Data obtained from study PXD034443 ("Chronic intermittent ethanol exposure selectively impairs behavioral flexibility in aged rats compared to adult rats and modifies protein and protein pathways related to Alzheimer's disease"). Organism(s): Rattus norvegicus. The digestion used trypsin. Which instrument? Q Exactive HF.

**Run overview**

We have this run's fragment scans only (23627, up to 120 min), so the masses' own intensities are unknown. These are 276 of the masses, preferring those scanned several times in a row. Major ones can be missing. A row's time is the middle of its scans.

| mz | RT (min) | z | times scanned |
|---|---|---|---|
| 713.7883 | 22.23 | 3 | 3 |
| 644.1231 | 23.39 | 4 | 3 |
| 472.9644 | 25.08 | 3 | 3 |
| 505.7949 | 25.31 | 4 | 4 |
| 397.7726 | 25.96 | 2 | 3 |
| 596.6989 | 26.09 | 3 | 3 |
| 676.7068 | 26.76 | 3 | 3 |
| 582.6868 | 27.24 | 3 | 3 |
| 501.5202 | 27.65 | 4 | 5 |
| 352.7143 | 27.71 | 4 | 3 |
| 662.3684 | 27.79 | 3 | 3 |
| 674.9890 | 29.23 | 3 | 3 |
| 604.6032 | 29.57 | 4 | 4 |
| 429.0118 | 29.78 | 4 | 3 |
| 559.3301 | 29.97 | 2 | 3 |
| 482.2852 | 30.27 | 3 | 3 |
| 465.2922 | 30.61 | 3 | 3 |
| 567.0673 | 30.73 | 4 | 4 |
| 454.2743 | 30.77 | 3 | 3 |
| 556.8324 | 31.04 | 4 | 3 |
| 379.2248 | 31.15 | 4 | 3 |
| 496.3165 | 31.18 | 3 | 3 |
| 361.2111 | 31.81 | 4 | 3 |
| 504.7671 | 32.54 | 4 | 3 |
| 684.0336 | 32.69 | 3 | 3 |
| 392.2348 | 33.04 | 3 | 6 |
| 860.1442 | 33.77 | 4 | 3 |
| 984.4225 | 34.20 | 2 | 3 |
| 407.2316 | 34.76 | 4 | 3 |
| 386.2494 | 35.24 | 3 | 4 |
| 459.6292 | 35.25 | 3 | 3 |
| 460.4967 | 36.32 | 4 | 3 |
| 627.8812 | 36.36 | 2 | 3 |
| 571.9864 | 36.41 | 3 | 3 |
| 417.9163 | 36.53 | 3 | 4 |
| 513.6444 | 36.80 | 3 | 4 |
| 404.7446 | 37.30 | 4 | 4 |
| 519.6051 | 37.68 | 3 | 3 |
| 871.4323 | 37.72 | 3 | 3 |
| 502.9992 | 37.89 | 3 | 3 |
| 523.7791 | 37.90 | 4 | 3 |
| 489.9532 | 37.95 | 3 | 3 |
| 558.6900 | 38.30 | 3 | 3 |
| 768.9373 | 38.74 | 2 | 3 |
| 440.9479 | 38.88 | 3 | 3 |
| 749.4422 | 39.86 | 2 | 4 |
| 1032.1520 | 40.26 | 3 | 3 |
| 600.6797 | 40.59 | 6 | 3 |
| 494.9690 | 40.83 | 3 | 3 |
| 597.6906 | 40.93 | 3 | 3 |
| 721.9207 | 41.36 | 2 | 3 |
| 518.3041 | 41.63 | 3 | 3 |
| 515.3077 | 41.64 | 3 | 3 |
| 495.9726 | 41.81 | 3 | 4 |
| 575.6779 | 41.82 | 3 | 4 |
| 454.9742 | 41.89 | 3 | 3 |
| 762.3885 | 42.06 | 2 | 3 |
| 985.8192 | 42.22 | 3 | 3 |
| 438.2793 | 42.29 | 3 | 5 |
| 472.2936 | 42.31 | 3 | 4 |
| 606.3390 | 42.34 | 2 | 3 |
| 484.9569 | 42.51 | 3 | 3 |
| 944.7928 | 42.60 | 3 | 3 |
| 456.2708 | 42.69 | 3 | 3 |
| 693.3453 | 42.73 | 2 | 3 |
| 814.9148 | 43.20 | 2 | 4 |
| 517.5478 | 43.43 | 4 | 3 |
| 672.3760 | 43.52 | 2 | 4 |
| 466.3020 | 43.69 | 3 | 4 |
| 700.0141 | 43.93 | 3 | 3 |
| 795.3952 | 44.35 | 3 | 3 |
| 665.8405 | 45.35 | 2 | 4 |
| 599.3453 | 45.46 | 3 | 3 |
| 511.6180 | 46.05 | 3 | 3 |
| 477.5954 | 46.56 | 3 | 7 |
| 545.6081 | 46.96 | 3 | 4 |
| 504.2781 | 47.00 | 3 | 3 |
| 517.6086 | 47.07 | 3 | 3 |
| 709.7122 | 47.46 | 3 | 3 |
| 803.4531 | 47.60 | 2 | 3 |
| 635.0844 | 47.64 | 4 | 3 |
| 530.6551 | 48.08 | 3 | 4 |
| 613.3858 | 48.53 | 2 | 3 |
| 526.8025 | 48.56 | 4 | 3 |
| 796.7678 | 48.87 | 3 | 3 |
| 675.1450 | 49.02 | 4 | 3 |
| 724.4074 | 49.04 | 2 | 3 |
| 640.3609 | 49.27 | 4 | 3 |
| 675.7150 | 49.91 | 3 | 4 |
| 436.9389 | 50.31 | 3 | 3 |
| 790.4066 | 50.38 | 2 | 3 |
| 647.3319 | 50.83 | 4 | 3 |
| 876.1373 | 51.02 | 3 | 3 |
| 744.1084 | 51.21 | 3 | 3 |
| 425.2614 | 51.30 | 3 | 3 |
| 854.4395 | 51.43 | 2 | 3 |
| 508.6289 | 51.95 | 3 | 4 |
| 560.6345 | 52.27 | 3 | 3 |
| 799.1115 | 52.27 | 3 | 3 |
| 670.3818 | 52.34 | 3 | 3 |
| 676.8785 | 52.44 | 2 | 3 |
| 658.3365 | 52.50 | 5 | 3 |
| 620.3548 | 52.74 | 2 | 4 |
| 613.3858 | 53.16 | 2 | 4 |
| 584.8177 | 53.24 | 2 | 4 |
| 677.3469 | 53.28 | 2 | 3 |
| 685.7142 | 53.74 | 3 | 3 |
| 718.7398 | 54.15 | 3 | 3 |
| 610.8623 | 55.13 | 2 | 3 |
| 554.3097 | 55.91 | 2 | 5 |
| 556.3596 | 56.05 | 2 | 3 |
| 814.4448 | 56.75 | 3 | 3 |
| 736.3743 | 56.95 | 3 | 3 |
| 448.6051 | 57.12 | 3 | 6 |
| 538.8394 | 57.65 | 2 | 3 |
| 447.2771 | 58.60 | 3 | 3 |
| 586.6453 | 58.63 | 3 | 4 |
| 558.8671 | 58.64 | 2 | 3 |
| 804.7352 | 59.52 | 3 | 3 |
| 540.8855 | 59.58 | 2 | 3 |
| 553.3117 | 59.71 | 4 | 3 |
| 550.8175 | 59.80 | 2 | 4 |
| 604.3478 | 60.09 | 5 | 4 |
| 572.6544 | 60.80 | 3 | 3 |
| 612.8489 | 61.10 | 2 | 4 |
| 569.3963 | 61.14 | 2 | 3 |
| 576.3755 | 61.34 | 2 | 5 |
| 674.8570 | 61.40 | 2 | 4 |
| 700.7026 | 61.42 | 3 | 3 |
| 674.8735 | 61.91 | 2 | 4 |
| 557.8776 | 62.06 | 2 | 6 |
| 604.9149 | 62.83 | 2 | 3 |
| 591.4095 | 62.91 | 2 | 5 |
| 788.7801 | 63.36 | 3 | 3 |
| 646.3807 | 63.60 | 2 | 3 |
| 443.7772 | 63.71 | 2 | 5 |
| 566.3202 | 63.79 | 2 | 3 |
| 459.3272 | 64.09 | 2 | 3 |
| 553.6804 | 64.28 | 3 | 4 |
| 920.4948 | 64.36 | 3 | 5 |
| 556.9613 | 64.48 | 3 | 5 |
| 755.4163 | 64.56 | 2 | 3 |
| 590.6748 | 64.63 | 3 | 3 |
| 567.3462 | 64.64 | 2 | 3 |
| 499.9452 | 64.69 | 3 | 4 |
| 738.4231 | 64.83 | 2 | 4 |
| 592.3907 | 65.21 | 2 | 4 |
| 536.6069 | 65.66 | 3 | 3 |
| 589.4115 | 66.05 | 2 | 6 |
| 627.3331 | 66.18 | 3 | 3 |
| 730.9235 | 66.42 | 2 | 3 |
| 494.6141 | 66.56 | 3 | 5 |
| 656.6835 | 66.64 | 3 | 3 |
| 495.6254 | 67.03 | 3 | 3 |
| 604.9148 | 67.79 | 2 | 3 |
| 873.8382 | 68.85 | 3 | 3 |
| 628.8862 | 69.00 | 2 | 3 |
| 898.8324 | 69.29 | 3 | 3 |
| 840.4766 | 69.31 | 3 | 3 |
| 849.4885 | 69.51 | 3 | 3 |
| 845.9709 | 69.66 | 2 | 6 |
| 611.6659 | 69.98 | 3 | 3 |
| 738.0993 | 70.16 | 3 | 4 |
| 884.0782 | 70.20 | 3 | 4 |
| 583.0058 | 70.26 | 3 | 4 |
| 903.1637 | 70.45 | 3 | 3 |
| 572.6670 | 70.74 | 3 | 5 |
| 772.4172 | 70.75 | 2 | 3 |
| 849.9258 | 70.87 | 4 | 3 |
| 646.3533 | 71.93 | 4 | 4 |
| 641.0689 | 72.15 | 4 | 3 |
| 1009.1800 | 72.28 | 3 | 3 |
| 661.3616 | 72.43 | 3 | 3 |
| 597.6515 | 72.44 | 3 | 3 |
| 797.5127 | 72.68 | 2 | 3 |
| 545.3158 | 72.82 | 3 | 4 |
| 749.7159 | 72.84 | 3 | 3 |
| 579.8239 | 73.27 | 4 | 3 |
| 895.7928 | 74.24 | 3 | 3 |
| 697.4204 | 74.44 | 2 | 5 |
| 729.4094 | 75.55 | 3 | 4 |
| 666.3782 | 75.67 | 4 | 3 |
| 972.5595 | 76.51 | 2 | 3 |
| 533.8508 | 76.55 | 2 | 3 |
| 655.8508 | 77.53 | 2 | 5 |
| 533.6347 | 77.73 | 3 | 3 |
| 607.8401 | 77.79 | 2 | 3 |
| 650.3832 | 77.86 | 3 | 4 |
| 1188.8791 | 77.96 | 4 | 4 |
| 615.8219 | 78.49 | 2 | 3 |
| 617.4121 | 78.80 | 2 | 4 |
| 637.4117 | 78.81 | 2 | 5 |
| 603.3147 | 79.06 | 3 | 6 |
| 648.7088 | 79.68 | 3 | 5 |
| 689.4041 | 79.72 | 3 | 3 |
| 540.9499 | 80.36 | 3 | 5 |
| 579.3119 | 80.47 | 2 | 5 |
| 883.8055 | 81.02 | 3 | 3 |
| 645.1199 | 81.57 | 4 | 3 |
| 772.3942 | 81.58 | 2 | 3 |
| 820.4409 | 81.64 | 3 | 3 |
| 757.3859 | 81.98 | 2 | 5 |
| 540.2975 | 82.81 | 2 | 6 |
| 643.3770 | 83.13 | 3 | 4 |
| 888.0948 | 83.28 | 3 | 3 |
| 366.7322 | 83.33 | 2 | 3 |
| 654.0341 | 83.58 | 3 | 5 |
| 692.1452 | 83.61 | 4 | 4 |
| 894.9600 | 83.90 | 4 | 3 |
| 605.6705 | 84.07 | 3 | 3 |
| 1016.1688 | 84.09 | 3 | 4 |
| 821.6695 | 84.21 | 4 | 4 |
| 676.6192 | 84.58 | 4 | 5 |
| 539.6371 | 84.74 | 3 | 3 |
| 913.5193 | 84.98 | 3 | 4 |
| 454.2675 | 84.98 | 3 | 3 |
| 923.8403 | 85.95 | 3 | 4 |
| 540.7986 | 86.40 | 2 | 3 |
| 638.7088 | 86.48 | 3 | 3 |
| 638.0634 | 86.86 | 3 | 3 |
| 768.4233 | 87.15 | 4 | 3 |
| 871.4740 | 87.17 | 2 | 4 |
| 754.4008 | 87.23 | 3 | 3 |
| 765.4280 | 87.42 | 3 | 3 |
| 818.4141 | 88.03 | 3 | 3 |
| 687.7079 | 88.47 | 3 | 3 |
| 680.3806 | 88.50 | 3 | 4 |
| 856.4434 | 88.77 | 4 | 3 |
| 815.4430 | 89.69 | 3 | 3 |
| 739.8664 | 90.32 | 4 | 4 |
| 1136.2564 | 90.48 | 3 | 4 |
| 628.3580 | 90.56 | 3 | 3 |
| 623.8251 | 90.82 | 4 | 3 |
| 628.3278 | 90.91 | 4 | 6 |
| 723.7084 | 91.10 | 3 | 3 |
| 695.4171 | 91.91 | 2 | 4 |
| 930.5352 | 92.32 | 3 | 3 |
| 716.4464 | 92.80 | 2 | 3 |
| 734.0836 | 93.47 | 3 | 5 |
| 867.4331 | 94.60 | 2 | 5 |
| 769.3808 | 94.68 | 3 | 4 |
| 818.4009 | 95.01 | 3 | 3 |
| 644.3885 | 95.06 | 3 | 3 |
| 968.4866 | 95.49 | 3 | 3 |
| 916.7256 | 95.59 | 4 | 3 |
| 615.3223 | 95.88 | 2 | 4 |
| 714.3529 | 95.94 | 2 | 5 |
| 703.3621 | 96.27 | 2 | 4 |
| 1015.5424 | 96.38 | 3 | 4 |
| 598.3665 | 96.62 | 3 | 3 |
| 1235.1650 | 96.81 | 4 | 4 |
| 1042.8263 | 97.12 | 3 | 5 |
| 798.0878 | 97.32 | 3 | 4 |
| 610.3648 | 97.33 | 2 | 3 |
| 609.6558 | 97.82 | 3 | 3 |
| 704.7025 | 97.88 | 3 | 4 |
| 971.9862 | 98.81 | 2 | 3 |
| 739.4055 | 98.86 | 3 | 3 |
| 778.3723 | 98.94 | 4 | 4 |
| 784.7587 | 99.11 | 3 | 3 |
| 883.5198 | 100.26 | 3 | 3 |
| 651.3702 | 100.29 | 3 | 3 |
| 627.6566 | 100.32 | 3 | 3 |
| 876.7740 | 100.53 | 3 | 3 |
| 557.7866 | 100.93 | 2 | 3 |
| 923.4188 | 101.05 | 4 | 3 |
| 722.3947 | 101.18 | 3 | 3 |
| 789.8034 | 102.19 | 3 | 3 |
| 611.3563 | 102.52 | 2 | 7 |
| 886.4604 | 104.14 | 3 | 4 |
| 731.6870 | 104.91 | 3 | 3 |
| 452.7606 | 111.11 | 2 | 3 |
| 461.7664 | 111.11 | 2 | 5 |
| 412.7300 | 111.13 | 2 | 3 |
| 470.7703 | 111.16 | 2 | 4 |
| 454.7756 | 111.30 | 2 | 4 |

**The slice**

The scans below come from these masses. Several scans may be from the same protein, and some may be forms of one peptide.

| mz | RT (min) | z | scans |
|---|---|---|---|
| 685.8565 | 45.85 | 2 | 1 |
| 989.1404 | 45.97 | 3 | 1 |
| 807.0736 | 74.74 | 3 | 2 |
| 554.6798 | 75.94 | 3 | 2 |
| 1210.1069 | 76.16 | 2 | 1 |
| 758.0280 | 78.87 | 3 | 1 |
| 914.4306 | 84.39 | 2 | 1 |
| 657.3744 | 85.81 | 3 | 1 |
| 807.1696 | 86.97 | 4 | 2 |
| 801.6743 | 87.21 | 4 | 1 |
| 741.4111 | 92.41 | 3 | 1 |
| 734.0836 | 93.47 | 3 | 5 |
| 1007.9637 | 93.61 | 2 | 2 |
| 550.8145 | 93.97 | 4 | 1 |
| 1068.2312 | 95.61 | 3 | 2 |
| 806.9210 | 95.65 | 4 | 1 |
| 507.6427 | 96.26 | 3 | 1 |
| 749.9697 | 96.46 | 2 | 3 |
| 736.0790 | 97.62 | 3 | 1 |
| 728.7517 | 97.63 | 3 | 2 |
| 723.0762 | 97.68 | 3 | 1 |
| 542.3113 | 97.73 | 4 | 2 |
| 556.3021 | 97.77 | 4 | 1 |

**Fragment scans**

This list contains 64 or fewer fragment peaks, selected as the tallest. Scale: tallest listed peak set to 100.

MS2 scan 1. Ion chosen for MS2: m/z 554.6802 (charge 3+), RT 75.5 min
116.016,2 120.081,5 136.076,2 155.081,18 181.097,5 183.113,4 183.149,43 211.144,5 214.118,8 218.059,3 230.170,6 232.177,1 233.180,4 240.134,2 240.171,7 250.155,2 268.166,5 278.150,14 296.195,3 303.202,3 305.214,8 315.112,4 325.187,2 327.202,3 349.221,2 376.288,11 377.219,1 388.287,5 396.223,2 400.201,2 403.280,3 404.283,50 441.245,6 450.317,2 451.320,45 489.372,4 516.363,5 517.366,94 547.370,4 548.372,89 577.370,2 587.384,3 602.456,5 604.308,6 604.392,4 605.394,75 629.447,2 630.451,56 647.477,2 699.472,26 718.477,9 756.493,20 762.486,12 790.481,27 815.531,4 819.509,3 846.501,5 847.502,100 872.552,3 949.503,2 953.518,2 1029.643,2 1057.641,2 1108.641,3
Fragment ions: y1 = 451.32, y2 = 548.37, y3 = 605.39, y3^2 = 303.20, y4 = 718.48, y5 = 815.53, y6 = 872.55, b1 = 404.28, b2 = 517.37, b3 = 630.45, b4 = 790.48, b5 = 847.50, b7 = 1057.64, y3-H2O = 587.38, a1 = 376.29, a2 = 489.37, a3 = 602.46, a4 = 762.49, a5 = 819.51, a7 = 1029.64, int. GP = 155.08, int. PI-CO = 183.15, int. PI = 211.14, int. C[Carbamidomethyl]G = 218.06, int. GPI = 268.17, int. C[Carbamidomethyl]GP = 315.11, int. GPIG = 325.19, tag ion = 305.21
Potential peptides:
1. [TMTpro]-VLLC[Carbamidomethyl]GPIGPK[TMTpro] (prob. 0.99)

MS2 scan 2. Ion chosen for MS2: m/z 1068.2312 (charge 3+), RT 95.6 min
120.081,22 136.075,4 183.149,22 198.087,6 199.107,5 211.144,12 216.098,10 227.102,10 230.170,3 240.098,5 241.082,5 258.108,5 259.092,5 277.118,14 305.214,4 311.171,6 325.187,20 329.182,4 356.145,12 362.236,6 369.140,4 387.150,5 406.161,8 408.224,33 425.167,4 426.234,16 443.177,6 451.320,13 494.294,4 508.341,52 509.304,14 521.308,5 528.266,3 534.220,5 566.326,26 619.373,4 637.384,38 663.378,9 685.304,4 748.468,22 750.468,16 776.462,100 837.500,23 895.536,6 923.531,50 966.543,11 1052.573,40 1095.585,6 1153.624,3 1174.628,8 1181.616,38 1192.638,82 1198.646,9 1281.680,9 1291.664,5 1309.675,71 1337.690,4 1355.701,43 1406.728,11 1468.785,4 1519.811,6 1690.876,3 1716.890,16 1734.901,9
Fragment ions: y1 = 451.32, y2 = 508.34, y3 = 637.38, y4 = 750.47, y5 = 837.50, y6 = 966.54, y7 = 1095.59, y8 = 1192.64, y9 = 1355.70, y10 = 1468.79, b1 = 362.24, b2 = 509.30, b3 = 566.33, b4 = 663.38, b5 = 776.46, b6 = 923.53, b7 = 1052.57, b8 = 1181.62, b9 = 1309.68, b10 = 1406.73, b11 = 1519.81, b13 = 1734.90, y3-H2O = 619.37, y8-H2O = 1174.63, y9-H2O = 1337.69, b9-H2O = 1291.66, b13-H2O = 1716.89, a5 = 748.47, a6 = 895.54, a8 = 1153.62, a9 = 1281.68, int. PI-CO = 183.15, int. NT-H2O = 198.09, int. PE-CO = 199.11, int. PI = 211.14, int. NT = 216.10, int. PE = 227.10, int. EQ-H2O = 240.10, int. EE-H2O = 241.08, int. EQ = 258.11, int. EE = 259.09, int. FE = 277.12, int. INT-H2O = 311.17, int. PIN = 325.19, int. INT = 329.18, int. PEE = 356.15, int. EEQ-H2O = 369.14, int. EEQ = 387.15, int. FEE = 406.16, int. PINT = 426.23, int. PEES = 443.18, int. FEEQ = 534.22, int. PEESLE = 685.30, imm(F) = 120.08, imm(Y) = 136.08, tag ion = 305.21
Potential peptides:
1. [TMTpro]-GFGPIFEEQPINTIYPEESLEGK[TMTpro] (prob. 0.99)

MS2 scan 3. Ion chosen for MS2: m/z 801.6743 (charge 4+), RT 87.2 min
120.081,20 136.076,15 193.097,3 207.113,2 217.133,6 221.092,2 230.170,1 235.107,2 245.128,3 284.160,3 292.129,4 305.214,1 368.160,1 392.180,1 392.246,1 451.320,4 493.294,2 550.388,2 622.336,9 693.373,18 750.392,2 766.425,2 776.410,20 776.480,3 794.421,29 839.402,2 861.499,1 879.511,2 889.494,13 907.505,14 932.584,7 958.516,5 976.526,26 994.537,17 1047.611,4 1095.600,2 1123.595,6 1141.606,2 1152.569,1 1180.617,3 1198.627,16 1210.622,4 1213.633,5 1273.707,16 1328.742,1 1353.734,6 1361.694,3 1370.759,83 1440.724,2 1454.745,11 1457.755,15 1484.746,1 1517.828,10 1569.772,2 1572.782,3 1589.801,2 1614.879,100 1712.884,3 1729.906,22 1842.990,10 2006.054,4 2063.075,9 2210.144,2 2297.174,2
Fragment ions: y1 = 451.32, y2 = 550.39, y4 = 776.48, y5 = 932.58, y6 = 1047.61, y8 = 1273.71, y9 = 1370.76, y10 = 1517.83, y11 = 1614.88, y12 = 1729.91, y13 = 1842.99, y14 = 2006.05, y15 = 2063.08, y16 = 2210.14, y17 = 2297.17, b1 = 392.25, b2 = 493.29, b3 = 622.34, b4 = 693.37, b5 = 794.42, b6 = 907.51, b7 = 994.54, b8 = 1141.61, b9 = 1198.63, b10 = 1361.69, b12 = 1589.80, y9-NH3 = 1353.73, y12-NH3 = 1712.88, b5-H2O = 776.41, b6-H2O = 889.49, b7-H2O = 976.53, b8-H2O = 1123.60, b9-H2O = 1180.62, a5 = 766.43, a6 = 879.51, int. GY-CO = 193.10, int. SF-CO = 207.11, int. PF-CO = 217.13, int. GY = 221.09, int. SF = 235.11, int. PF = 245.13, int. SFG = 292.13, int. FGY = 368.16, int. YLD = 392.18, imm(F) = 120.08, imm(Y) = 136.08, tag ion = 305.21
Potential peptides:
1. [TMTpro]-STEATLSFGYLDPFPPEDRPEVK[TMTpro] (prob. 0.99)

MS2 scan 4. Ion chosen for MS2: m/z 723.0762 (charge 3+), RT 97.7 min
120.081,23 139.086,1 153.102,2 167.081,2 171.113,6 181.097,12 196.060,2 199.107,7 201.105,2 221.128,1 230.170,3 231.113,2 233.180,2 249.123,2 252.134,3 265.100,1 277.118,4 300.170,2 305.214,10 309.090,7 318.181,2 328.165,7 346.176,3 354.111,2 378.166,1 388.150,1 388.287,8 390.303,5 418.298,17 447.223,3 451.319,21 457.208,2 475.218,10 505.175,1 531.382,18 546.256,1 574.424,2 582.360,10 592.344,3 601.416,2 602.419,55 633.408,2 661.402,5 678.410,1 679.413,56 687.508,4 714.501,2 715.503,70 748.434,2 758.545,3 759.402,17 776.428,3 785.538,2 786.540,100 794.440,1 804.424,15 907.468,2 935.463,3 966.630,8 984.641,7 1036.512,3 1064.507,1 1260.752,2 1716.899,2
Fragment ions: y1 = 451.32, y2 = 582.36, y3 = 679.41, y4 = 776.43, y5 = 907.47, y6 = 1036.51, b1 = 418.30, b2 = 531.38, b3 = 602.42, b4 = 715.50, b5 = 786.54, b7 = 984.64, b9 = 1260.75, b13 = 1716.90, y3-H2O = 661.40, y4-NH3 = 759.40, b7-H2O = 966.63, a1 = 390.30, a3 = 574.42, a4 = 687.51, a5 = 758.55, int. PT-CO = 171.11, int. PT-H2O = 181.10, int. PT = 199.11, int. TF-CO = 221.13, int. TF-H2O = 231.11, int. TF = 249.12, int. FE = 277.12, int. PTF-H2O = 328.17, int. PTF = 346.18, int. TFE = 378.17, int. PTFE = 475.22, int. FEMN[Ammonia-loss] = 505.18, imm(F) = 120.08, tag ion = 305.21
Potential peptides:
1. [TMTpro]-ILALAPTFEMN[Ammonia-loss]PMK[TMTpro] (prob. 0.75)

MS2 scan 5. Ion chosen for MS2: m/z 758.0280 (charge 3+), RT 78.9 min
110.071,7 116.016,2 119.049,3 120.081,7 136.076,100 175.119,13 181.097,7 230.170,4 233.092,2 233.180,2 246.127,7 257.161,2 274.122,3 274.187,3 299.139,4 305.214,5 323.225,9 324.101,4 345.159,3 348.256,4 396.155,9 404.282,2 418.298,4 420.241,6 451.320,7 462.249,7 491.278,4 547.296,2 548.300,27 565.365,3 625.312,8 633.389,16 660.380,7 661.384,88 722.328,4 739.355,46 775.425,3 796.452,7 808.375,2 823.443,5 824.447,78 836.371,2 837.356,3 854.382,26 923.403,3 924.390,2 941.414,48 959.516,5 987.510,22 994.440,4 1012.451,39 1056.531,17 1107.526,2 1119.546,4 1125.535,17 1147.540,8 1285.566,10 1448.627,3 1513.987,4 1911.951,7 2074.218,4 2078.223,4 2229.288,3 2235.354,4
Fragment ions: y1 = 175.12, y2 = 274.19, y4 = 462.25, y5 = 625.31, y6 = 739.36, y7 = 854.38, y8 = 941.41, y9 = 1012.45, y10 = 1125.54, y11 = 1285.57, y12 = 1448.63, b1 = 420.24, b2 = 491.28, b3 = 548.30, b4 = 661.38, b5 = 824.45, b6 = 987.51, b7 = 1147.54, y2-NH3 = 257.16, y6-NH3 = 722.33, y7-NH3 = 837.36, y8-H2O = 923.40, y8-NH3 = 924.39, y9-H2O = 994.44, y10-H2O = 1107.53, a4 = 633.39, a5 = 796.45, a6 = 959.52, a7 = 1119.55, int. C[Carbamidomethyl]L-CO = 246.13, int. C[Carbamidomethyl]L = 274.12, int. YC[Carbamidomethyl] = 324.10, int. C[Carbamidomethyl]LA = 345.16, imm(Y) = 136.08, tag ion = 305.21
Potential peptides:
1. [TMTpro]-DAGIYYC[Carbamidomethyl]LASN[Deamidated]NYGMVR (prob. 0.99)

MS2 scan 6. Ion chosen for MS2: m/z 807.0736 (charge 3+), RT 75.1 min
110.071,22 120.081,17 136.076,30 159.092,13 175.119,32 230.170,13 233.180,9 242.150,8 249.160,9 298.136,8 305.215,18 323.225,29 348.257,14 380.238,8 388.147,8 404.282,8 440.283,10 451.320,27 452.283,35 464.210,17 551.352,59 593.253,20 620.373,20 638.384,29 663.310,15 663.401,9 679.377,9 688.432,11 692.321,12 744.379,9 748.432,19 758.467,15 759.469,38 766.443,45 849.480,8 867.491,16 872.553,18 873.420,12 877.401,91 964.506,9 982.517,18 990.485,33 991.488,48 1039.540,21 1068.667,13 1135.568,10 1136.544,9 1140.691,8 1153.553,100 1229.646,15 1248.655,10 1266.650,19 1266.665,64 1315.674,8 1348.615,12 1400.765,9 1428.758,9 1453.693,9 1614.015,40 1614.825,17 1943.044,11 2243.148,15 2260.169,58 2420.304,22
Fragment ions: y1 = 175.12, y4 = 464.21, y5 = 593.25, y6 = 692.32, y8 = 877.40, y9 = 990.49, y10 = 1153.55, b1 = 452.28, b2 = 551.35, b3 = 638.38, b4 = 766.44, b5 = 867.49, b6 = 982.52, b7 = 1039.54, b9 = 1266.67, b3-H2O = 620.37, b4-H2O = 748.43, b5-H2O = 849.48, b6-H2O = 964.51, b8-H2O = 1135.57, b9-H2O = 1248.66, int. TN[Deamidated]GN = 388.15, imm(F) = 120.08, imm(Y) = 136.08, tag ion = 305.22
Potential peptides:
1. [TMTpro]-FVSQTN[Deamidated]GNLYIANVESSDR (prob. 0.99)

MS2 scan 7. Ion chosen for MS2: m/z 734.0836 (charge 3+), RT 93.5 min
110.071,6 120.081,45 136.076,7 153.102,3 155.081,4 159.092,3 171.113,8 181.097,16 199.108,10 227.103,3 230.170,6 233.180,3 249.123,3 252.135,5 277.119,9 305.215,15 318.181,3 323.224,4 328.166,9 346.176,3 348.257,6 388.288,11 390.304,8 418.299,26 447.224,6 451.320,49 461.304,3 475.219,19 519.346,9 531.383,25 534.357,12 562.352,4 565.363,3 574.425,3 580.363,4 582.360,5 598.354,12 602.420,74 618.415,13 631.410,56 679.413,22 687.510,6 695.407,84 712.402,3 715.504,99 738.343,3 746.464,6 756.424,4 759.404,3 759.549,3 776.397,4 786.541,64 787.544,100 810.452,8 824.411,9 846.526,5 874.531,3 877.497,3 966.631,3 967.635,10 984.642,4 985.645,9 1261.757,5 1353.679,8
Fragment ions: y1 = 451.32, y2 = 582.36, y3 = 679.41, b1 = 418.30, b2 = 531.38, b3 = 602.42, b4 = 715.50, b5 = 786.54, b7 = 984.64, b7-H2O = 966.63, a1 = 390.30, a3 = 574.43, a4 = 687.51, int. PT-CO = 171.11, int. PT-H2O = 181.10, int. PT = 199.11, int. TF = 249.12, int. FE = 277.12, int. PTF-H2O = 328.17, int. PTF = 346.18, int. PTFE = 475.22, imm(F) = 120.08, tag ion = 305.22
Potential peptides:
1. [TMTpro]-ILALAPTFEM[Oxidation]NPMK[TMTpro] (prob. 0.60)
2. [TMTpro]-ILALAPTFEMNPM[Oxidation]K[TMTpro] (prob. 0.40)
The site of the modification is ambiguous.

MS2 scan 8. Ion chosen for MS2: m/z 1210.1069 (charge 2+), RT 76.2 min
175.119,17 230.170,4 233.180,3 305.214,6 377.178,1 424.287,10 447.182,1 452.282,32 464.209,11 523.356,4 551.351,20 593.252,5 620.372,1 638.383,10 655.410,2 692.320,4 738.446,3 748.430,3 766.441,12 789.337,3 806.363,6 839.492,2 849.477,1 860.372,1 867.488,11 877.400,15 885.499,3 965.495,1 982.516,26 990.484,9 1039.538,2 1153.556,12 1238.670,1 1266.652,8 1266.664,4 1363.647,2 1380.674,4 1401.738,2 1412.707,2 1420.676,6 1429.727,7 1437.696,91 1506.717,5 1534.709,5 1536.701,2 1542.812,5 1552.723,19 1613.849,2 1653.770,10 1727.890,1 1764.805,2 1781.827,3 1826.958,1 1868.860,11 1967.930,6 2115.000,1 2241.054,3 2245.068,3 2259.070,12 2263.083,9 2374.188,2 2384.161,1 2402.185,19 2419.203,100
Same neutral mass as scan 6, at another charge. Shared peaks include scan 6's b9, y1, y4, y5, y6, y8, y9 and y10.
Fragment ions: y1 = 175.12, y3 = 377.18, y4 = 464.21, y5 = 593.25, y6 = 692.32, y7 = 806.36, y8 = 877.40, y9 = 990.48, y10 = 1153.56, y12 = 1380.67, y13 = 1437.70, y14 = 1552.72, y15 = 1653.77, y16 = 1781.83, y17 = 1868.86, y18 = 1967.93, b1 = 452.28, b2 = 551.35, b3 = 638.38, b4 = 766.44, b5 = 867.49, b6 = 982.52, b7 = 1039.54, b9 = 1266.66, b10 = 1429.73, b11 = 1542.81, b12 = 1613.85, b13 = 1727.89, b14 = 1826.96, y4-NH3 = 447.18, y7-NH3 = 789.34, y8-NH3 = 860.37, y12-NH3 = 1363.65, y13-NH3 = 1420.68, y14-H2O = 1534.71, y16-NH3 = 1764.81, b3-H2O = 620.37, b4-H2O = 748.43, b5-H2O = 849.48, b6-NH3 = 965.50, b10-NH3 = 1412.71, a1 = 424.29, a2 = 523.36, a4 = 738.45, a5 = 839.49, a9 = 1238.67, a10 = 1401.74, prec = 2419.20, tag ion = 305.21
Potential peptides:
1. [TMTpro]-FVSQTN[Deamidated]GNLYIANVESSDR (prob. 0.99)

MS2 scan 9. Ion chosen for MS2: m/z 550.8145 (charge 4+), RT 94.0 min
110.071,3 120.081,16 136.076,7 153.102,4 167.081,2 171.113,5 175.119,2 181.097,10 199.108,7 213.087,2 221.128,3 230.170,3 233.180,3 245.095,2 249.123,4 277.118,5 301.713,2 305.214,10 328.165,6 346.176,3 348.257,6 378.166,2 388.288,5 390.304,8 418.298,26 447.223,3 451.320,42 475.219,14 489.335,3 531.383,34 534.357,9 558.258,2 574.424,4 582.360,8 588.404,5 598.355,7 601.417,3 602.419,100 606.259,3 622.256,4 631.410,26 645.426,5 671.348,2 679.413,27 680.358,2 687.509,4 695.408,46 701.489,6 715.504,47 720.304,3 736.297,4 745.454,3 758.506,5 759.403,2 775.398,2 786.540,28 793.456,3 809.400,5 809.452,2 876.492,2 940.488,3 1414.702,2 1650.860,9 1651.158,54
Fragment ions: y1 = 451.32, y2 = 598.36, y3 = 695.41, y4 = 809.45, y5 = 940.49, y9 = 1414.70, b1 = 418.30, b2 = 531.38, b3 = 602.42, b4 = 715.50, b5 = 786.54, y2-CH4SO = 534.36, y3-CH4SO = 631.41, y4-CH4SO = 745.45, y5-CH4SO = 876.49, a1 = 390.30, a3 = 574.42, a4 = 687.51, int. PT-CO = 171.11, int. PT-H2O = 181.10, int. PT = 199.11, int. TF-CO = 221.13, int. PM[Oxidation] = 245.10, int. TF = 249.12, int. FE = 277.12, int. PTF-H2O = 328.17, int. PTF = 346.18, int. TFE = 378.17, int. PTFE = 475.22, int. PTFEM = 606.26, int. PTFEMN = 720.30, imm(F) = 120.08, tag ion = 305.21
Potential peptides:
1. [TMTpro]-ILALAPTFEMNPM[Oxidation]K[TMTpro] (prob. 0.55)
2. [TMTpro]-ILALAPTFEM[Oxidation]NPMK[TMTpro] (prob. 0.40)
The site of the modification is ambiguous.

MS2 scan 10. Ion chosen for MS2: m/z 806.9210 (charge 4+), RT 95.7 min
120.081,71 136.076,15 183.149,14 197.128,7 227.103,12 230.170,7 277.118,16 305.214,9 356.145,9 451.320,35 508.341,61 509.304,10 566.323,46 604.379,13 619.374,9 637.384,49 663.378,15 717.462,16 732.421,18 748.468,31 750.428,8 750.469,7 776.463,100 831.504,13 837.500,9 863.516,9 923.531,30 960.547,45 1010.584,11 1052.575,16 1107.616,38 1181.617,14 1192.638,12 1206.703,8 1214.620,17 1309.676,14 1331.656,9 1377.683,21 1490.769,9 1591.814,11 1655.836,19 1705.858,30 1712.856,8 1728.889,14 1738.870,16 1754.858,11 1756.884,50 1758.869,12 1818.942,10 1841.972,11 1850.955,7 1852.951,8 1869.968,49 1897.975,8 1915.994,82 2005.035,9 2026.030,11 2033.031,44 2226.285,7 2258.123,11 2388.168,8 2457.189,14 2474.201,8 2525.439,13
Compared with scan 2, this peptide measures about 21.98 Da heavier. Shared peaks include that scan's b7, b8, b9, y1, y2, y3, y4 and y5. Shifted by that mass: scan 2's y8 to 1214.62, y9 to 1377.68, y10 to 1490.77.
Fragment ions: y1 = 451.32, y2 = 508.34, y3 = 637.38, y4 = 750.47, y5 = 837.50, y8 = 1214.62, y9 = 1377.68, y10 = 1490.77, y11 = 1591.81, y12 = 1705.86, y13 = 1818.94, y14 = 1915.99, b2 = 509.30, b3 = 566.32, b4 = 663.38, b5 = 776.46, b6 = 923.53, b7 = 1052.58, b8 = 1181.62, b9 = 1309.68, b18 = 2388.17, y3-H2O = 619.37, y14-H2O = 1897.98, y15-H2O = 2026.03, b19-H2O = 2457.19, a5 = 748.47, int. FE = 277.12, imm(F) = 120.08, imm(Y) = 136.08, tag ion = 305.21
Potential peptides:
1. [TMTpro]-GFGPIFEEQPINTIYPEESLEGK[TMTpro] with a sodium ion in place of a proton (+21.982 Da); the site is not settled (prob. 0.90)

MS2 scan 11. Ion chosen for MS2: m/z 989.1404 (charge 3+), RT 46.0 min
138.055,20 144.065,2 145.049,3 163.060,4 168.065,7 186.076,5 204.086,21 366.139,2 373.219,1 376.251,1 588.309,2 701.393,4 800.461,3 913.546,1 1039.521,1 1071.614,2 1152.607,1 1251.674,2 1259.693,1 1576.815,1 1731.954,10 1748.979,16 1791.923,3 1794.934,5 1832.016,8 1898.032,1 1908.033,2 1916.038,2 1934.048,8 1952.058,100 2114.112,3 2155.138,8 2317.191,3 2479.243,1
Fragment ions: y3 = 373.22, y5 = 588.31, y6 = 701.39, y7 = 800.46, y8 = 913.55, y10 = 1071.61, y12 = 1259.69, b1 = 376.25, oxonium HexNAc fragment = 138.06, oxonium HexNAc fragment = 144.07, oxonium HexNAc-2H2O = 168.07, oxonium HexNAc-H2O = 186.08, oxonium HexNAc = 204.09, oxonium HexHexNAc = 366.14, Y0 = 1748.98, Y1 = 1952.06, Y2 = 2155.14, Y3 = 2317.19, Y4 = 2479.24
Potential peptides:
1. [TMTpro]-AN[Glycan:HexNAc2Hex5]STGTLVITNPTR (prob. 0.90)

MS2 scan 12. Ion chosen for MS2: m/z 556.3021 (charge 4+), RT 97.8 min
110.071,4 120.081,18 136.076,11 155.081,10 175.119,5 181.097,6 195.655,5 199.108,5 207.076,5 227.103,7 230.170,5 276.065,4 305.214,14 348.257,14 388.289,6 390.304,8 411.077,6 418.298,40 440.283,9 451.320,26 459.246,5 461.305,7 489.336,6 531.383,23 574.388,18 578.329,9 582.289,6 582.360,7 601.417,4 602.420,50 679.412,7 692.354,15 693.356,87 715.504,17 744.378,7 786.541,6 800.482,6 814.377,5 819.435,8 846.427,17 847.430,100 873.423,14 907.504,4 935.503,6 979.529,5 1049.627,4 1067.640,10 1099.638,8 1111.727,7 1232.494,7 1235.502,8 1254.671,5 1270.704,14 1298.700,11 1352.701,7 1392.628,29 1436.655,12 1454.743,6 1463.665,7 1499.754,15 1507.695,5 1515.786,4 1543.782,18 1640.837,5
Fragment ions: y1 = 451.32, y2 = 582.36, y3 = 679.41, y9 = 1436.66, y10 = 1507.70, b1 = 418.30, b2 = 531.38, b3 = 602.42, b4 = 715.50, b5 = 786.54, b9 = 1298.70, b11 = 1543.78, b12 = 1640.84, a1 = 390.30, a9 = 1270.70, a11 = 1515.79, imm(F) = 120.08, tag ion = 305.21
Potential peptides:
1. [TMTpro]-ILALAPTFEMNPMK[TMTpro] + a calcium ion in place of two protons (+37.947 Da) (site open) (prob. 0.90)

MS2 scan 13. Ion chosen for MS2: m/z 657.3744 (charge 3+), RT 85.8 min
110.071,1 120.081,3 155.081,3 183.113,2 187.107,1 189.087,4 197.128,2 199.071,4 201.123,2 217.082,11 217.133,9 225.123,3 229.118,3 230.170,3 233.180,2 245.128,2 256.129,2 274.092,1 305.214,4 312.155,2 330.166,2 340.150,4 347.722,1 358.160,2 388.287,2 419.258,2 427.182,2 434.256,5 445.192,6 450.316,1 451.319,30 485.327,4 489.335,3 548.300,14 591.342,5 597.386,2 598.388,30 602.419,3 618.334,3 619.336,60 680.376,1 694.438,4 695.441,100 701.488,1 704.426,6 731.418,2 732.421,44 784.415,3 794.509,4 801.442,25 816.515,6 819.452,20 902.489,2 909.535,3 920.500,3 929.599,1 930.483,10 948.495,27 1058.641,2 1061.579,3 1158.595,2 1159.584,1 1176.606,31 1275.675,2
Fragment ions: y1 = 451.32, y2 = 598.39, y3 = 695.44, y4 = 794.51, y5 = 909.54, b1 = 434.26, b2 = 548.30, b3 = 619.34, b4 = 732.42, b5 = 819.45, b6 = 948.50, b7 = 1061.58, b8 = 1176.61, b9 = 1275.68, b5-H2O = 801.44, b6-H2O = 930.48, b8-H2O = 1158.60, b8-NH3 = 1159.58, a3 = 591.34, a4 = 704.43, a6 = 920.50, int. LS-H2O = 183.11, int. SE-CO = 189.09, int. VP = 197.13, int. SE-H2O = 199.07, int. LS = 201.12, int. SE = 217.08, int. PF-CO = 217.13, int. LD = 229.12, int. PF = 245.13, int. DVP = 312.16, int. LSE = 330.17, int. ELD-H2O = 340.15, int. ELD = 358.16, int. SELD = 445.19, imm(F) = 120.08, tag ion = 305.21
Potential peptides:
1. [TMTpro]-ENALSELDVPFK[TMTpro] (prob. 0.99)

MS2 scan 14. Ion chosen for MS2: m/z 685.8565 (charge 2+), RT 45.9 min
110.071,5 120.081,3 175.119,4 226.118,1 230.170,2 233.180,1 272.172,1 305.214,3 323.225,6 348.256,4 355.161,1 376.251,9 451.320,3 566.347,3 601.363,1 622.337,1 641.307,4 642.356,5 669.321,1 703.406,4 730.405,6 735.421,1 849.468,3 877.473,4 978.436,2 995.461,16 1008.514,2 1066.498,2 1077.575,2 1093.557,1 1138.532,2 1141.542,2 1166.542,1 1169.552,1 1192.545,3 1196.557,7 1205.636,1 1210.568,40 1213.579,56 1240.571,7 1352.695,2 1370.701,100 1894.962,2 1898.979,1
Fragment ions: y1 = 175.12, y5 = 641.31, y8 = 995.46, b1 = 376.25, b3 = 601.36, b4 = 730.41, b5 = 877.47, b6 = 1008.51, y8-NH3 = 978.44, a1 = 348.26, prec = 1370.70, imm(F) = 120.08, tag ion = 305.21
Potential peptides:
1. [TMTpro]-APQEFMTSR (prob. 0.99)

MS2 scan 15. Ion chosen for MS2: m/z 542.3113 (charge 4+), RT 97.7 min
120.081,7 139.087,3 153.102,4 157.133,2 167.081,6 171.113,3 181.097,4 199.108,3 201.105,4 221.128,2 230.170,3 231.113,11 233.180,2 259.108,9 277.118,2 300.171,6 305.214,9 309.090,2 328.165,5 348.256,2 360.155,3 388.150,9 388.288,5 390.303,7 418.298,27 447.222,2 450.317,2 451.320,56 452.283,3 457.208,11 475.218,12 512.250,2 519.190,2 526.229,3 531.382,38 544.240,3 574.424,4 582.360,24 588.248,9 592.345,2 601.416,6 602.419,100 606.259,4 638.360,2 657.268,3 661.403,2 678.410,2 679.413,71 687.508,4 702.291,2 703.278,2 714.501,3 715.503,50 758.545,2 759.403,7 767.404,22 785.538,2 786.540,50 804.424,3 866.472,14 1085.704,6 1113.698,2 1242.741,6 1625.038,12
Against scan 12, the neutral mass is about 55.96 Da lighter. The peaks in common include that scan's b1, b2, b3, b4, b5, y1, y2 and y3. Moved by the same mass: that scan's b9 to 1242.74.
Fragment ions: y1 = 451.32, y2 = 582.36, y3 = 679.41, b1 = 418.30, b2 = 531.38, b3 = 602.42, b4 = 715.50, b5 = 786.54, b8 = 1113.70, b9 = 1242.74, y3-H2O = 661.40, a1 = 390.30, a3 = 574.42, a4 = 687.51, a5 = 758.55, a8 = 1085.70, int. PT[Dehydrated]-CO = 153.10, int. PT[Dehydrated] = 181.10, int. T[Dehydrated]F = 231.11, int. FE-H2O = 259.11, int. FE = 277.12, int. PT[Dehydrated]F = 328.17, int. T[Dehydrated]FE = 360.16, int. PT[Dehydrated]FE = 457.21, int. PT[Dehydrated]FEM = 588.25, int. PT[Dehydrated]FEMN = 702.29, imm(F) = 120.08, tag ion = 305.21
Potential peptides:
1. [TMTpro]-ILALAPT[Dehydrated]FEMNPMK[TMTpro] (prob. 0.60)
2. [TMTpro]-ILALAPTFE[Dehydrated]MNPMK[TMTpro] (prob. 0.25)
The site of the modification is ambiguous.

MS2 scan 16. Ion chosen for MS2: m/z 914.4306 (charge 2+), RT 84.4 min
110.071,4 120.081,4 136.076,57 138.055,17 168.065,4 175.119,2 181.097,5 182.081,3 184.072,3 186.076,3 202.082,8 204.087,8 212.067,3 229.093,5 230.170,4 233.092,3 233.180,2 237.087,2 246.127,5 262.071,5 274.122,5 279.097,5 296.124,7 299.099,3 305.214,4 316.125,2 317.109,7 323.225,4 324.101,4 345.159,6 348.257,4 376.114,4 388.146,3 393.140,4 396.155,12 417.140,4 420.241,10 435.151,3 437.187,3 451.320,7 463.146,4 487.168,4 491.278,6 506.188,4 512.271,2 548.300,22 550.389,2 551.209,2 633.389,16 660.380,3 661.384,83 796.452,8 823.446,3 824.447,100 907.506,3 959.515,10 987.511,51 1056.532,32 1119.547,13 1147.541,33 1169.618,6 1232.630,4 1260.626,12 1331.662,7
Against scan 5, the neutral mass is about 444.22 Da lighter. Shared peaks include scan 5's b1, b2, b3, b4, b5, b6 and b7.
Fragment ions: y1 = 182.08, y2 = 296.12, b1 = 420.24, b2 = 491.28, b3 = 548.30, b4 = 661.38, b5 = 824.45, b6 = 987.51, b7 = 1147.54, b8 = 1260.63, b9 = 1331.66, y2-NH3 = 279.10, y3-NH3 = 393.14, y5-NH3 = 551.21, a4 = 633.39, a5 = 796.45, a6 = 959.52, a7 = 1119.55, a8 = 1232.63, int. SN-H2O = 184.07, int. SN = 202.08, int. NN = 229.09, int. C[Carbamidomethyl]L-CO = 246.13, int. C[Carbamidomethyl]L = 274.12, int. SNN = 316.13, int. YC[Carbamidomethyl] = 324.10, int. C[Carbamidomethyl]LA = 345.16, int. YC[Carbamidomethyl]L = 437.19, int. YYC[Carbamidomethyl] = 487.17, imm(Y) = 136.08, tag ion = 305.21
Potential peptides:
1. [TMTpro]-DAGIYYC[Carbamidomethyl]LASNNY (prob. 0.99)

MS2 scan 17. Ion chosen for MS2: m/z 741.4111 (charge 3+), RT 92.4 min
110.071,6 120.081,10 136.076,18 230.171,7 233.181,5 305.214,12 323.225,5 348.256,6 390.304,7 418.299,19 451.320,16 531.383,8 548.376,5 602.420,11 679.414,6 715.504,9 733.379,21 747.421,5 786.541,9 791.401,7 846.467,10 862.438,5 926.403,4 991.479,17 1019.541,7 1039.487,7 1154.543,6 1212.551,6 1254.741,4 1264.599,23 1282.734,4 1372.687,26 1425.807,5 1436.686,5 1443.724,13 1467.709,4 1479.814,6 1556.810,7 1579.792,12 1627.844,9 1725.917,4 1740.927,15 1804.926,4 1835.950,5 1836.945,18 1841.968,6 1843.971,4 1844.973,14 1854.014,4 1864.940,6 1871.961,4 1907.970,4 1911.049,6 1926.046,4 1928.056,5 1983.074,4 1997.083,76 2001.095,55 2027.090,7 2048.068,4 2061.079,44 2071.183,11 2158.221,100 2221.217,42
Fragment ions: y1 = 451.32, y3 = 679.41, y9 = 1436.69, y13 = 1804.93, b1 = 418.30, b2 = 531.38, b3 = 602.42, b4 = 715.50, b5 = 786.54, b9 = 1282.73, y9-CH4SO = 1372.69, y10-CH4SO = 1443.72, y11-CH4SO = 1556.81, y12-CH4SO = 1627.84, y13-CH4SO = 1740.93, b11-CH4SO = 1479.81, a1 = 390.30, a9 = 1254.74, imm(F) = 120.08, tag ion = 305.21
Potential peptides:
1. [TMTpro]-ILALAPTFEM[Oxidation]NPMK[TMTpro] with a sodium ion in place of a proton (+21.982 Da) (unlocalised) (prob. 0.40)

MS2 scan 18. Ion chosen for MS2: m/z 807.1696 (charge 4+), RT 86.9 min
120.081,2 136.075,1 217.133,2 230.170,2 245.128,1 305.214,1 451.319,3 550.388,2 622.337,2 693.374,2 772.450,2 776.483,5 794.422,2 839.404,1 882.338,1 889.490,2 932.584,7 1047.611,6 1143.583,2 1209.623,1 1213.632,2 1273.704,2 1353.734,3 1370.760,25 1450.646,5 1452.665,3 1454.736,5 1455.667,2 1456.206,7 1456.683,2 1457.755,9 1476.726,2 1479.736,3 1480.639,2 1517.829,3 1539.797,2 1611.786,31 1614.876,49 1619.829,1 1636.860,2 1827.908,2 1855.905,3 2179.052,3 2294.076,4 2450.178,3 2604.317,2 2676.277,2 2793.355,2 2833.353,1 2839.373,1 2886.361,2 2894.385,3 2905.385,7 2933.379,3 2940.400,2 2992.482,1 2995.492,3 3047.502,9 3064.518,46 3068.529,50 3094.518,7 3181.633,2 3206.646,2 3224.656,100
Against scan 3, this peptide measures about 21.98 Da heavier. The peaks in common include that scan's y2, y4, y5, y6, y8, y9, y10 and y11. Shifted by that mass: that scan's b12 to 1611.79.
Fragment ions: y1 = 451.32, y2 = 550.39, y4 = 776.48, y5 = 932.58, y6 = 1047.61, y8 = 1273.70, y9 = 1370.76, y10 = 1517.83, y11 = 1614.88, y20 = 2604.32, b3 = 622.34, b4 = 693.37, b5 = 794.42, b12 = 1611.79, b14 = 1855.91, b17 = 2179.05, b18 = 2294.08, b19 = 2450.18, b21 = 2676.28, y9-NH3 = 1353.73, b6-H2O = 889.49, a14 = 1827.91, imm(F) = 120.08, imm(Y) = 136.08, tag ion = 305.21
Potential peptides:
1. [TMTpro]-STEATLSFGYLDPFPPEDRPEVK[TMTpro] with a sodium ion in place of a proton (+21.982 Da) (unlocalised) (prob. 0.90)

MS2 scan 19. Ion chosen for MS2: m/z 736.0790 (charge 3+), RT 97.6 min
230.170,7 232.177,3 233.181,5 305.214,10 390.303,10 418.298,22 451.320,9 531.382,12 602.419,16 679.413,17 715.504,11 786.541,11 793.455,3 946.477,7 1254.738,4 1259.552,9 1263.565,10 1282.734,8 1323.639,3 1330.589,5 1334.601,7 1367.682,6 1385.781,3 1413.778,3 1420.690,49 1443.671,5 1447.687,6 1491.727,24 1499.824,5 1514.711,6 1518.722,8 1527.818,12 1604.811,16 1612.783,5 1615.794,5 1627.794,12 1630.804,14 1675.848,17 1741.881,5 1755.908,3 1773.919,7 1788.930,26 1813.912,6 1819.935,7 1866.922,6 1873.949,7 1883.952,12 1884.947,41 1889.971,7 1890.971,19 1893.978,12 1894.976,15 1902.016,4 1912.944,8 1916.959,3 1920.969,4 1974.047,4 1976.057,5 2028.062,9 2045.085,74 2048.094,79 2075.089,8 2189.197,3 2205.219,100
Compared with scan 12, this peptide measures about 15.96 Da lighter. The peaks in common include that scan's b1, b2, b3, b4, b5, y1 and y3. Moved by the same mass: scan 12's b9 to 1282.73, b11 to 1527.82, y9 to 1420.69, y10 to 1491.73.
Fragment ions: y1 = 451.32, y3 = 679.41, y4 = 793.46, y8 = 1323.64, y9 = 1420.69, y10 = 1491.73, y11 = 1604.81, y12 = 1675.85, y13 = 1788.93, b1 = 418.30, b2 = 531.38, b3 = 602.42, b4 = 715.50, b5 = 786.54, b9 = 1282.73, b10 = 1413.78, b11 = 1527.82, b13 = 1755.91, a1 = 390.30, a9 = 1254.74, a10 = 1385.78, a11 = 1499.82, tag ion = 305.21
Potential peptides:
1. [TMTpro]-ILALAPTFEMNPMK[TMTpro] with a sodium ion in place of a proton (+21.982 Da) (unlocalised) (prob. 0.90)

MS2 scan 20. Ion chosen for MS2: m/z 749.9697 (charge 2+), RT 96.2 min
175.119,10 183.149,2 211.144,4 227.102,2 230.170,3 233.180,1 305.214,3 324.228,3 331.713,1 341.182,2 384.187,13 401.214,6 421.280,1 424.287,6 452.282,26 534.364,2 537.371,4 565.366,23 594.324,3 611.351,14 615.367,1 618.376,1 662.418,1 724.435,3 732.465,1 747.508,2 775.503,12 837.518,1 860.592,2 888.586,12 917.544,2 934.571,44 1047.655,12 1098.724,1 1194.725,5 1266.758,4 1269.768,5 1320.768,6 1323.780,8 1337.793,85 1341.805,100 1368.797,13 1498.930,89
Fragment ions: y1 = 175.12, y3 = 401.21, y5 = 611.35, y6 = 724.44, y7 = 837.52, y8 = 934.57, y9 = 1047.66, b1 = 452.28, b2 = 565.37, b3 = 662.42, b4 = 775.50, b5 = 888.59, b7 = 1098.72, y3-NH3 = 384.19, y5-NH3 = 594.32, y8-NH3 = 917.54, a1 = 424.29, a2 = 537.37, a4 = 747.51, a5 = 860.59, prec = 1498.93, int. IPL = 324.23, int. PLIP = 421.28, int. PLIPI = 534.36, tag ion = 305.21
Potential peptides:
1. [TMTpro]-FIPLIPIPER (prob. 0.99)

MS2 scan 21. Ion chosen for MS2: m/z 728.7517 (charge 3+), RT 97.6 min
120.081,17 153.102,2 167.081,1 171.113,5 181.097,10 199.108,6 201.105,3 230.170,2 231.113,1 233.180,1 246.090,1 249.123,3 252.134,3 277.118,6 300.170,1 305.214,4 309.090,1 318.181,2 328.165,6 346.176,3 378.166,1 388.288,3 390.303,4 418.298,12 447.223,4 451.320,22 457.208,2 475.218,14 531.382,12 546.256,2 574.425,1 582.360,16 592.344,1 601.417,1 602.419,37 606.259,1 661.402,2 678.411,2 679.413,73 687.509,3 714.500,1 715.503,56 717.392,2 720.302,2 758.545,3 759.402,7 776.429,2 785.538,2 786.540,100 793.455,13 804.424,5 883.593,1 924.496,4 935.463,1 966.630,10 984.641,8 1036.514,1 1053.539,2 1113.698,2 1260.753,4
Compared with scan 19, the neutral mass is about 21.98 Da lighter. Shared peaks include scan 19's b1, b2, b3, b4, b5, y1, y3 and y4. Shifted by that mass: that scan's b9 to 1260.75.
Fragment ions: y1 = 451.32, y2 = 582.36, y3 = 679.41, y4 = 793.46, y5 = 924.50, y6 = 1053.54, b1 = 418.30, b2 = 531.38, b3 = 602.42, b4 = 715.50, b5 = 786.54, b6 = 883.59, b7 = 984.64, b9 = 1260.75, y3-H2O = 661.40, y4-NH3 = 776.43, y6-NH3 = 1036.51, b7-H2O = 966.63, b8-H2O = 1113.70, a1 = 390.30, a3 = 574.43, a4 = 687.51, a5 = 758.55, int. PT-CO = 171.11, int. PT-H2O = 181.10, int. PT = 199.11, int. TF-H2O = 231.11, int. MN = 246.09, int. TF = 249.12, int. FE = 277.12, int. PTF-H2O = 328.17, int. PTF = 346.18, int. TFE = 378.17, int. PTFE = 475.22, int. PTFEM = 606.26, int. PTFEMN = 720.30, imm(F) = 120.08, tag ion = 305.21
Potential peptides:
1. [TMTpro]-ILALAPTFEMNPMK[TMTpro] (prob. 0.99)

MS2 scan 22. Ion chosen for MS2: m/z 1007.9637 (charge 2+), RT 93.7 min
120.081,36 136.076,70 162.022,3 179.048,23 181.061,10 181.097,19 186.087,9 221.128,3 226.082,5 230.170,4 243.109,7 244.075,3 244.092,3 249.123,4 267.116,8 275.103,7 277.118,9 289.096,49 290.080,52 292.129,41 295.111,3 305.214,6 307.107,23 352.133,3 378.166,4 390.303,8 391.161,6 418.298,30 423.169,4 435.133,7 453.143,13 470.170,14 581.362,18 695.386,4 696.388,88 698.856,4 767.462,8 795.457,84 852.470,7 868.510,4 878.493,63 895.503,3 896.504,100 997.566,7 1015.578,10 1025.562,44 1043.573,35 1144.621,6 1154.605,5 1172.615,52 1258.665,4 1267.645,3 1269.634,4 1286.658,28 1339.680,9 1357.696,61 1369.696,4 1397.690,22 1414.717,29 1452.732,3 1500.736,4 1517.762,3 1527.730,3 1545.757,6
Fragment ions: y1 = 179.05, y2 = 307.11, y3 = 470.17, b1 = 418.30, b2 = 581.36, b3 = 696.39, b4 = 795.46, b5 = 896.50, b6 = 1043.57, b7 = 1172.62, b8 = 1286.66, b9 = 1357.70, b10 = 1414.72, b11 = 1545.76, y2-H2O = 289.10, y2-NH3 = 290.08, y3-NH3 = 453.14, b5-H2O = 878.49, b6-H2O = 1025.56, b7-H2O = 1154.61, b8-NH3 = 1269.63, b9-H2O = 1339.68, b10-NH3 = 1397.69, a1 = 390.30, a4 = 767.46, a5 = 868.51, a6 = 1015.58, a7 = 1144.62, a8 = 1258.67, a11 = 1517.76, int. NA = 186.09, int. TF-CO = 221.13, int. EN-H2O = 226.08, int. NAG = 243.11, int. EN = 244.09, int. TF = 249.12, int. MY-CO = 267.12, int. FE = 277.12, int. YQ = 292.13, int. MY = 295.11, int. GMY = 352.13, int. YDV = 378.17, int. FEN = 391.16, int. MYQ = 423.17, imm(F) = 120.08, imm(Y) = 136.08, tag ion = 305.21
Potential peptides:
1. [TMTpro]-LYDVTFENAGMYQC[Carbamidomethyl] (prob. 0.99)

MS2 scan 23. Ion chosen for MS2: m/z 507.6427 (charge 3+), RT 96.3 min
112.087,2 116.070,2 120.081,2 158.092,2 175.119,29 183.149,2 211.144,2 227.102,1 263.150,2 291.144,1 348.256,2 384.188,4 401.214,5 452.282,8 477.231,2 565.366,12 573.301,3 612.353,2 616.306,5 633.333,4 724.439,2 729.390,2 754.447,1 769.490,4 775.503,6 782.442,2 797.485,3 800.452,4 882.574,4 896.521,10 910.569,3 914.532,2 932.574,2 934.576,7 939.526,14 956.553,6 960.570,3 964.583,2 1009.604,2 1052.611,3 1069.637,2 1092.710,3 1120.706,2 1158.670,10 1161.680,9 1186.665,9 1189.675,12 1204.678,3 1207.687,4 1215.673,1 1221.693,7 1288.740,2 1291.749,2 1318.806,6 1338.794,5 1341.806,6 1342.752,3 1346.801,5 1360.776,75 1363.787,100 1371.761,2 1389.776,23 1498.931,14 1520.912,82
Fragment ions: no ion series assigned
Potential peptides: unknown

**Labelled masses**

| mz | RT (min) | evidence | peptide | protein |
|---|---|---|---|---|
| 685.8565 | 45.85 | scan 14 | [TMTpro]-APQEFMTSR | Adpgk |
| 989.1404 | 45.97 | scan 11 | [TMTpro]-AN[Glycan:HexNAc2Hex5]STGTLVITNPTR | Cntn1 |
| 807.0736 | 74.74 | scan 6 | [TMTpro]-FVSQTN[Deamidated]GNLYIANVESSDR | Cntn1 |
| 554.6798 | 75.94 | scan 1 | [TMTpro]-VLLC[Carbamidomethyl]GPIGPK[TMTpro] | Adpgk |
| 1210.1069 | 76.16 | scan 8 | [TMTpro]-FVSQTN[Deamidated]GNLYIANVESSDR | Cntn1 |
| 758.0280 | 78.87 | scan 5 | [TMTpro]-DAGIYYC[Carbamidomethyl]LASN[Deamidated]NYGMVR | Cntn1 |
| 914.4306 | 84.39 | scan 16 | [TMTpro]-DAGIYYC[Carbamidomethyl]LASNNY | Cntn1 |
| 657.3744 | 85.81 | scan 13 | [TMTpro]-ENALSELDVPFK[TMTpro] | Vps13c |
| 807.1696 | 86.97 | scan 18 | [TMTpro]-STEATLSFGYLDPFPPEDRPEVK[TMTpro] + a sodium ion in place of a proton (+21.982 Da) (site open) | Cntn1 |
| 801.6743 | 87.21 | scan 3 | [TMTpro]-STEATLSFGYLDPFPPEDRPEVK[TMTpro] | Cntn1 |
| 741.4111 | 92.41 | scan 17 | [TMTpro]-ILALAPTFEM[Oxidation]NPMK[TMTpro] and a sodium ion in place of a proton (+21.982 Da), position not fixed by the fragments (only a guess) | Cntn1, if the peptide is right |
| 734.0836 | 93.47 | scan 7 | [TMTpro]-ILALAPTFEM[Oxidation]NPMK[TMTpro] (site uncertain) | Cntn1 |
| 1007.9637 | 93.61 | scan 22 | [TMTpro]-LYDVTFENAGMYQC[Carbamidomethyl] | Cntn1 |
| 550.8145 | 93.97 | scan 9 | [TMTpro]-ILALAPTFEMNPM[Oxidation]K[TMTpro] (site uncertain) | Cntn1 |
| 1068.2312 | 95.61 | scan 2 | [TMTpro]-GFGPIFEEQPINTIYPEESLEGK[TMTpro] | Cntn1 |
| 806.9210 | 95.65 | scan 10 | [TMTpro]-GFGPIFEEQPINTIYPEESLEGK[TMTpro] with a sodium ion in place of a proton (+21.982 Da) (unlocalised) | Cntn1 |
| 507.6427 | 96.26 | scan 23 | unlabelled | - |
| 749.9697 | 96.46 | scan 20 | [TMTpro]-FIPLIPIPER | Cntn1 |
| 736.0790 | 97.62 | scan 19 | [TMTpro]-ILALAPTFEMNPMK[TMTpro] plus a sodium ion in place of a proton (+21.982 Da), site not determined | Cntn1 |
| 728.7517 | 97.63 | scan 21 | [TMTpro]-ILALAPTFEMNPMK[TMTpro] | Cntn1 |
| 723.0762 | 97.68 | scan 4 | [TMTpro]-ILALAPTFEMN[Ammonia-loss]PMK[TMTpro] (uncertain) | Cntn1, if the peptide is right |
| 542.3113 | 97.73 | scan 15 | [TMTpro]-ILALAPT[Dehydrated]FEMNPMK[TMTpro] (site uncertain) | Cntn1 |
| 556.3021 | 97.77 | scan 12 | [TMTpro]-ILALAPTFEMNPMK[TMTpro] and a calcium ion in place of two protons (+37.947 Da), position not fixed by the fragments | Cntn1 |

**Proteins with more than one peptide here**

- Scans 1 and 14: 2 peptides of ADP-dependent glucokinase (Adpgk, G3V784). These scans cover residues 175-184 and 429-437 of its 496 residues.
- Scans 2, 3, 5, 6, 7, 8, 9, 10, 11, 12, 15, 16, 18, 19, 20, 21 and 22: 9 peptides of Contactin-1 (Cntn1, Q63198). These scans cover residues 38-60, 108-147, 188-206, 226-235, 378-391, 408-421 and 493-506 of its 1021 residues. Scans 4 and 17 may belong here too.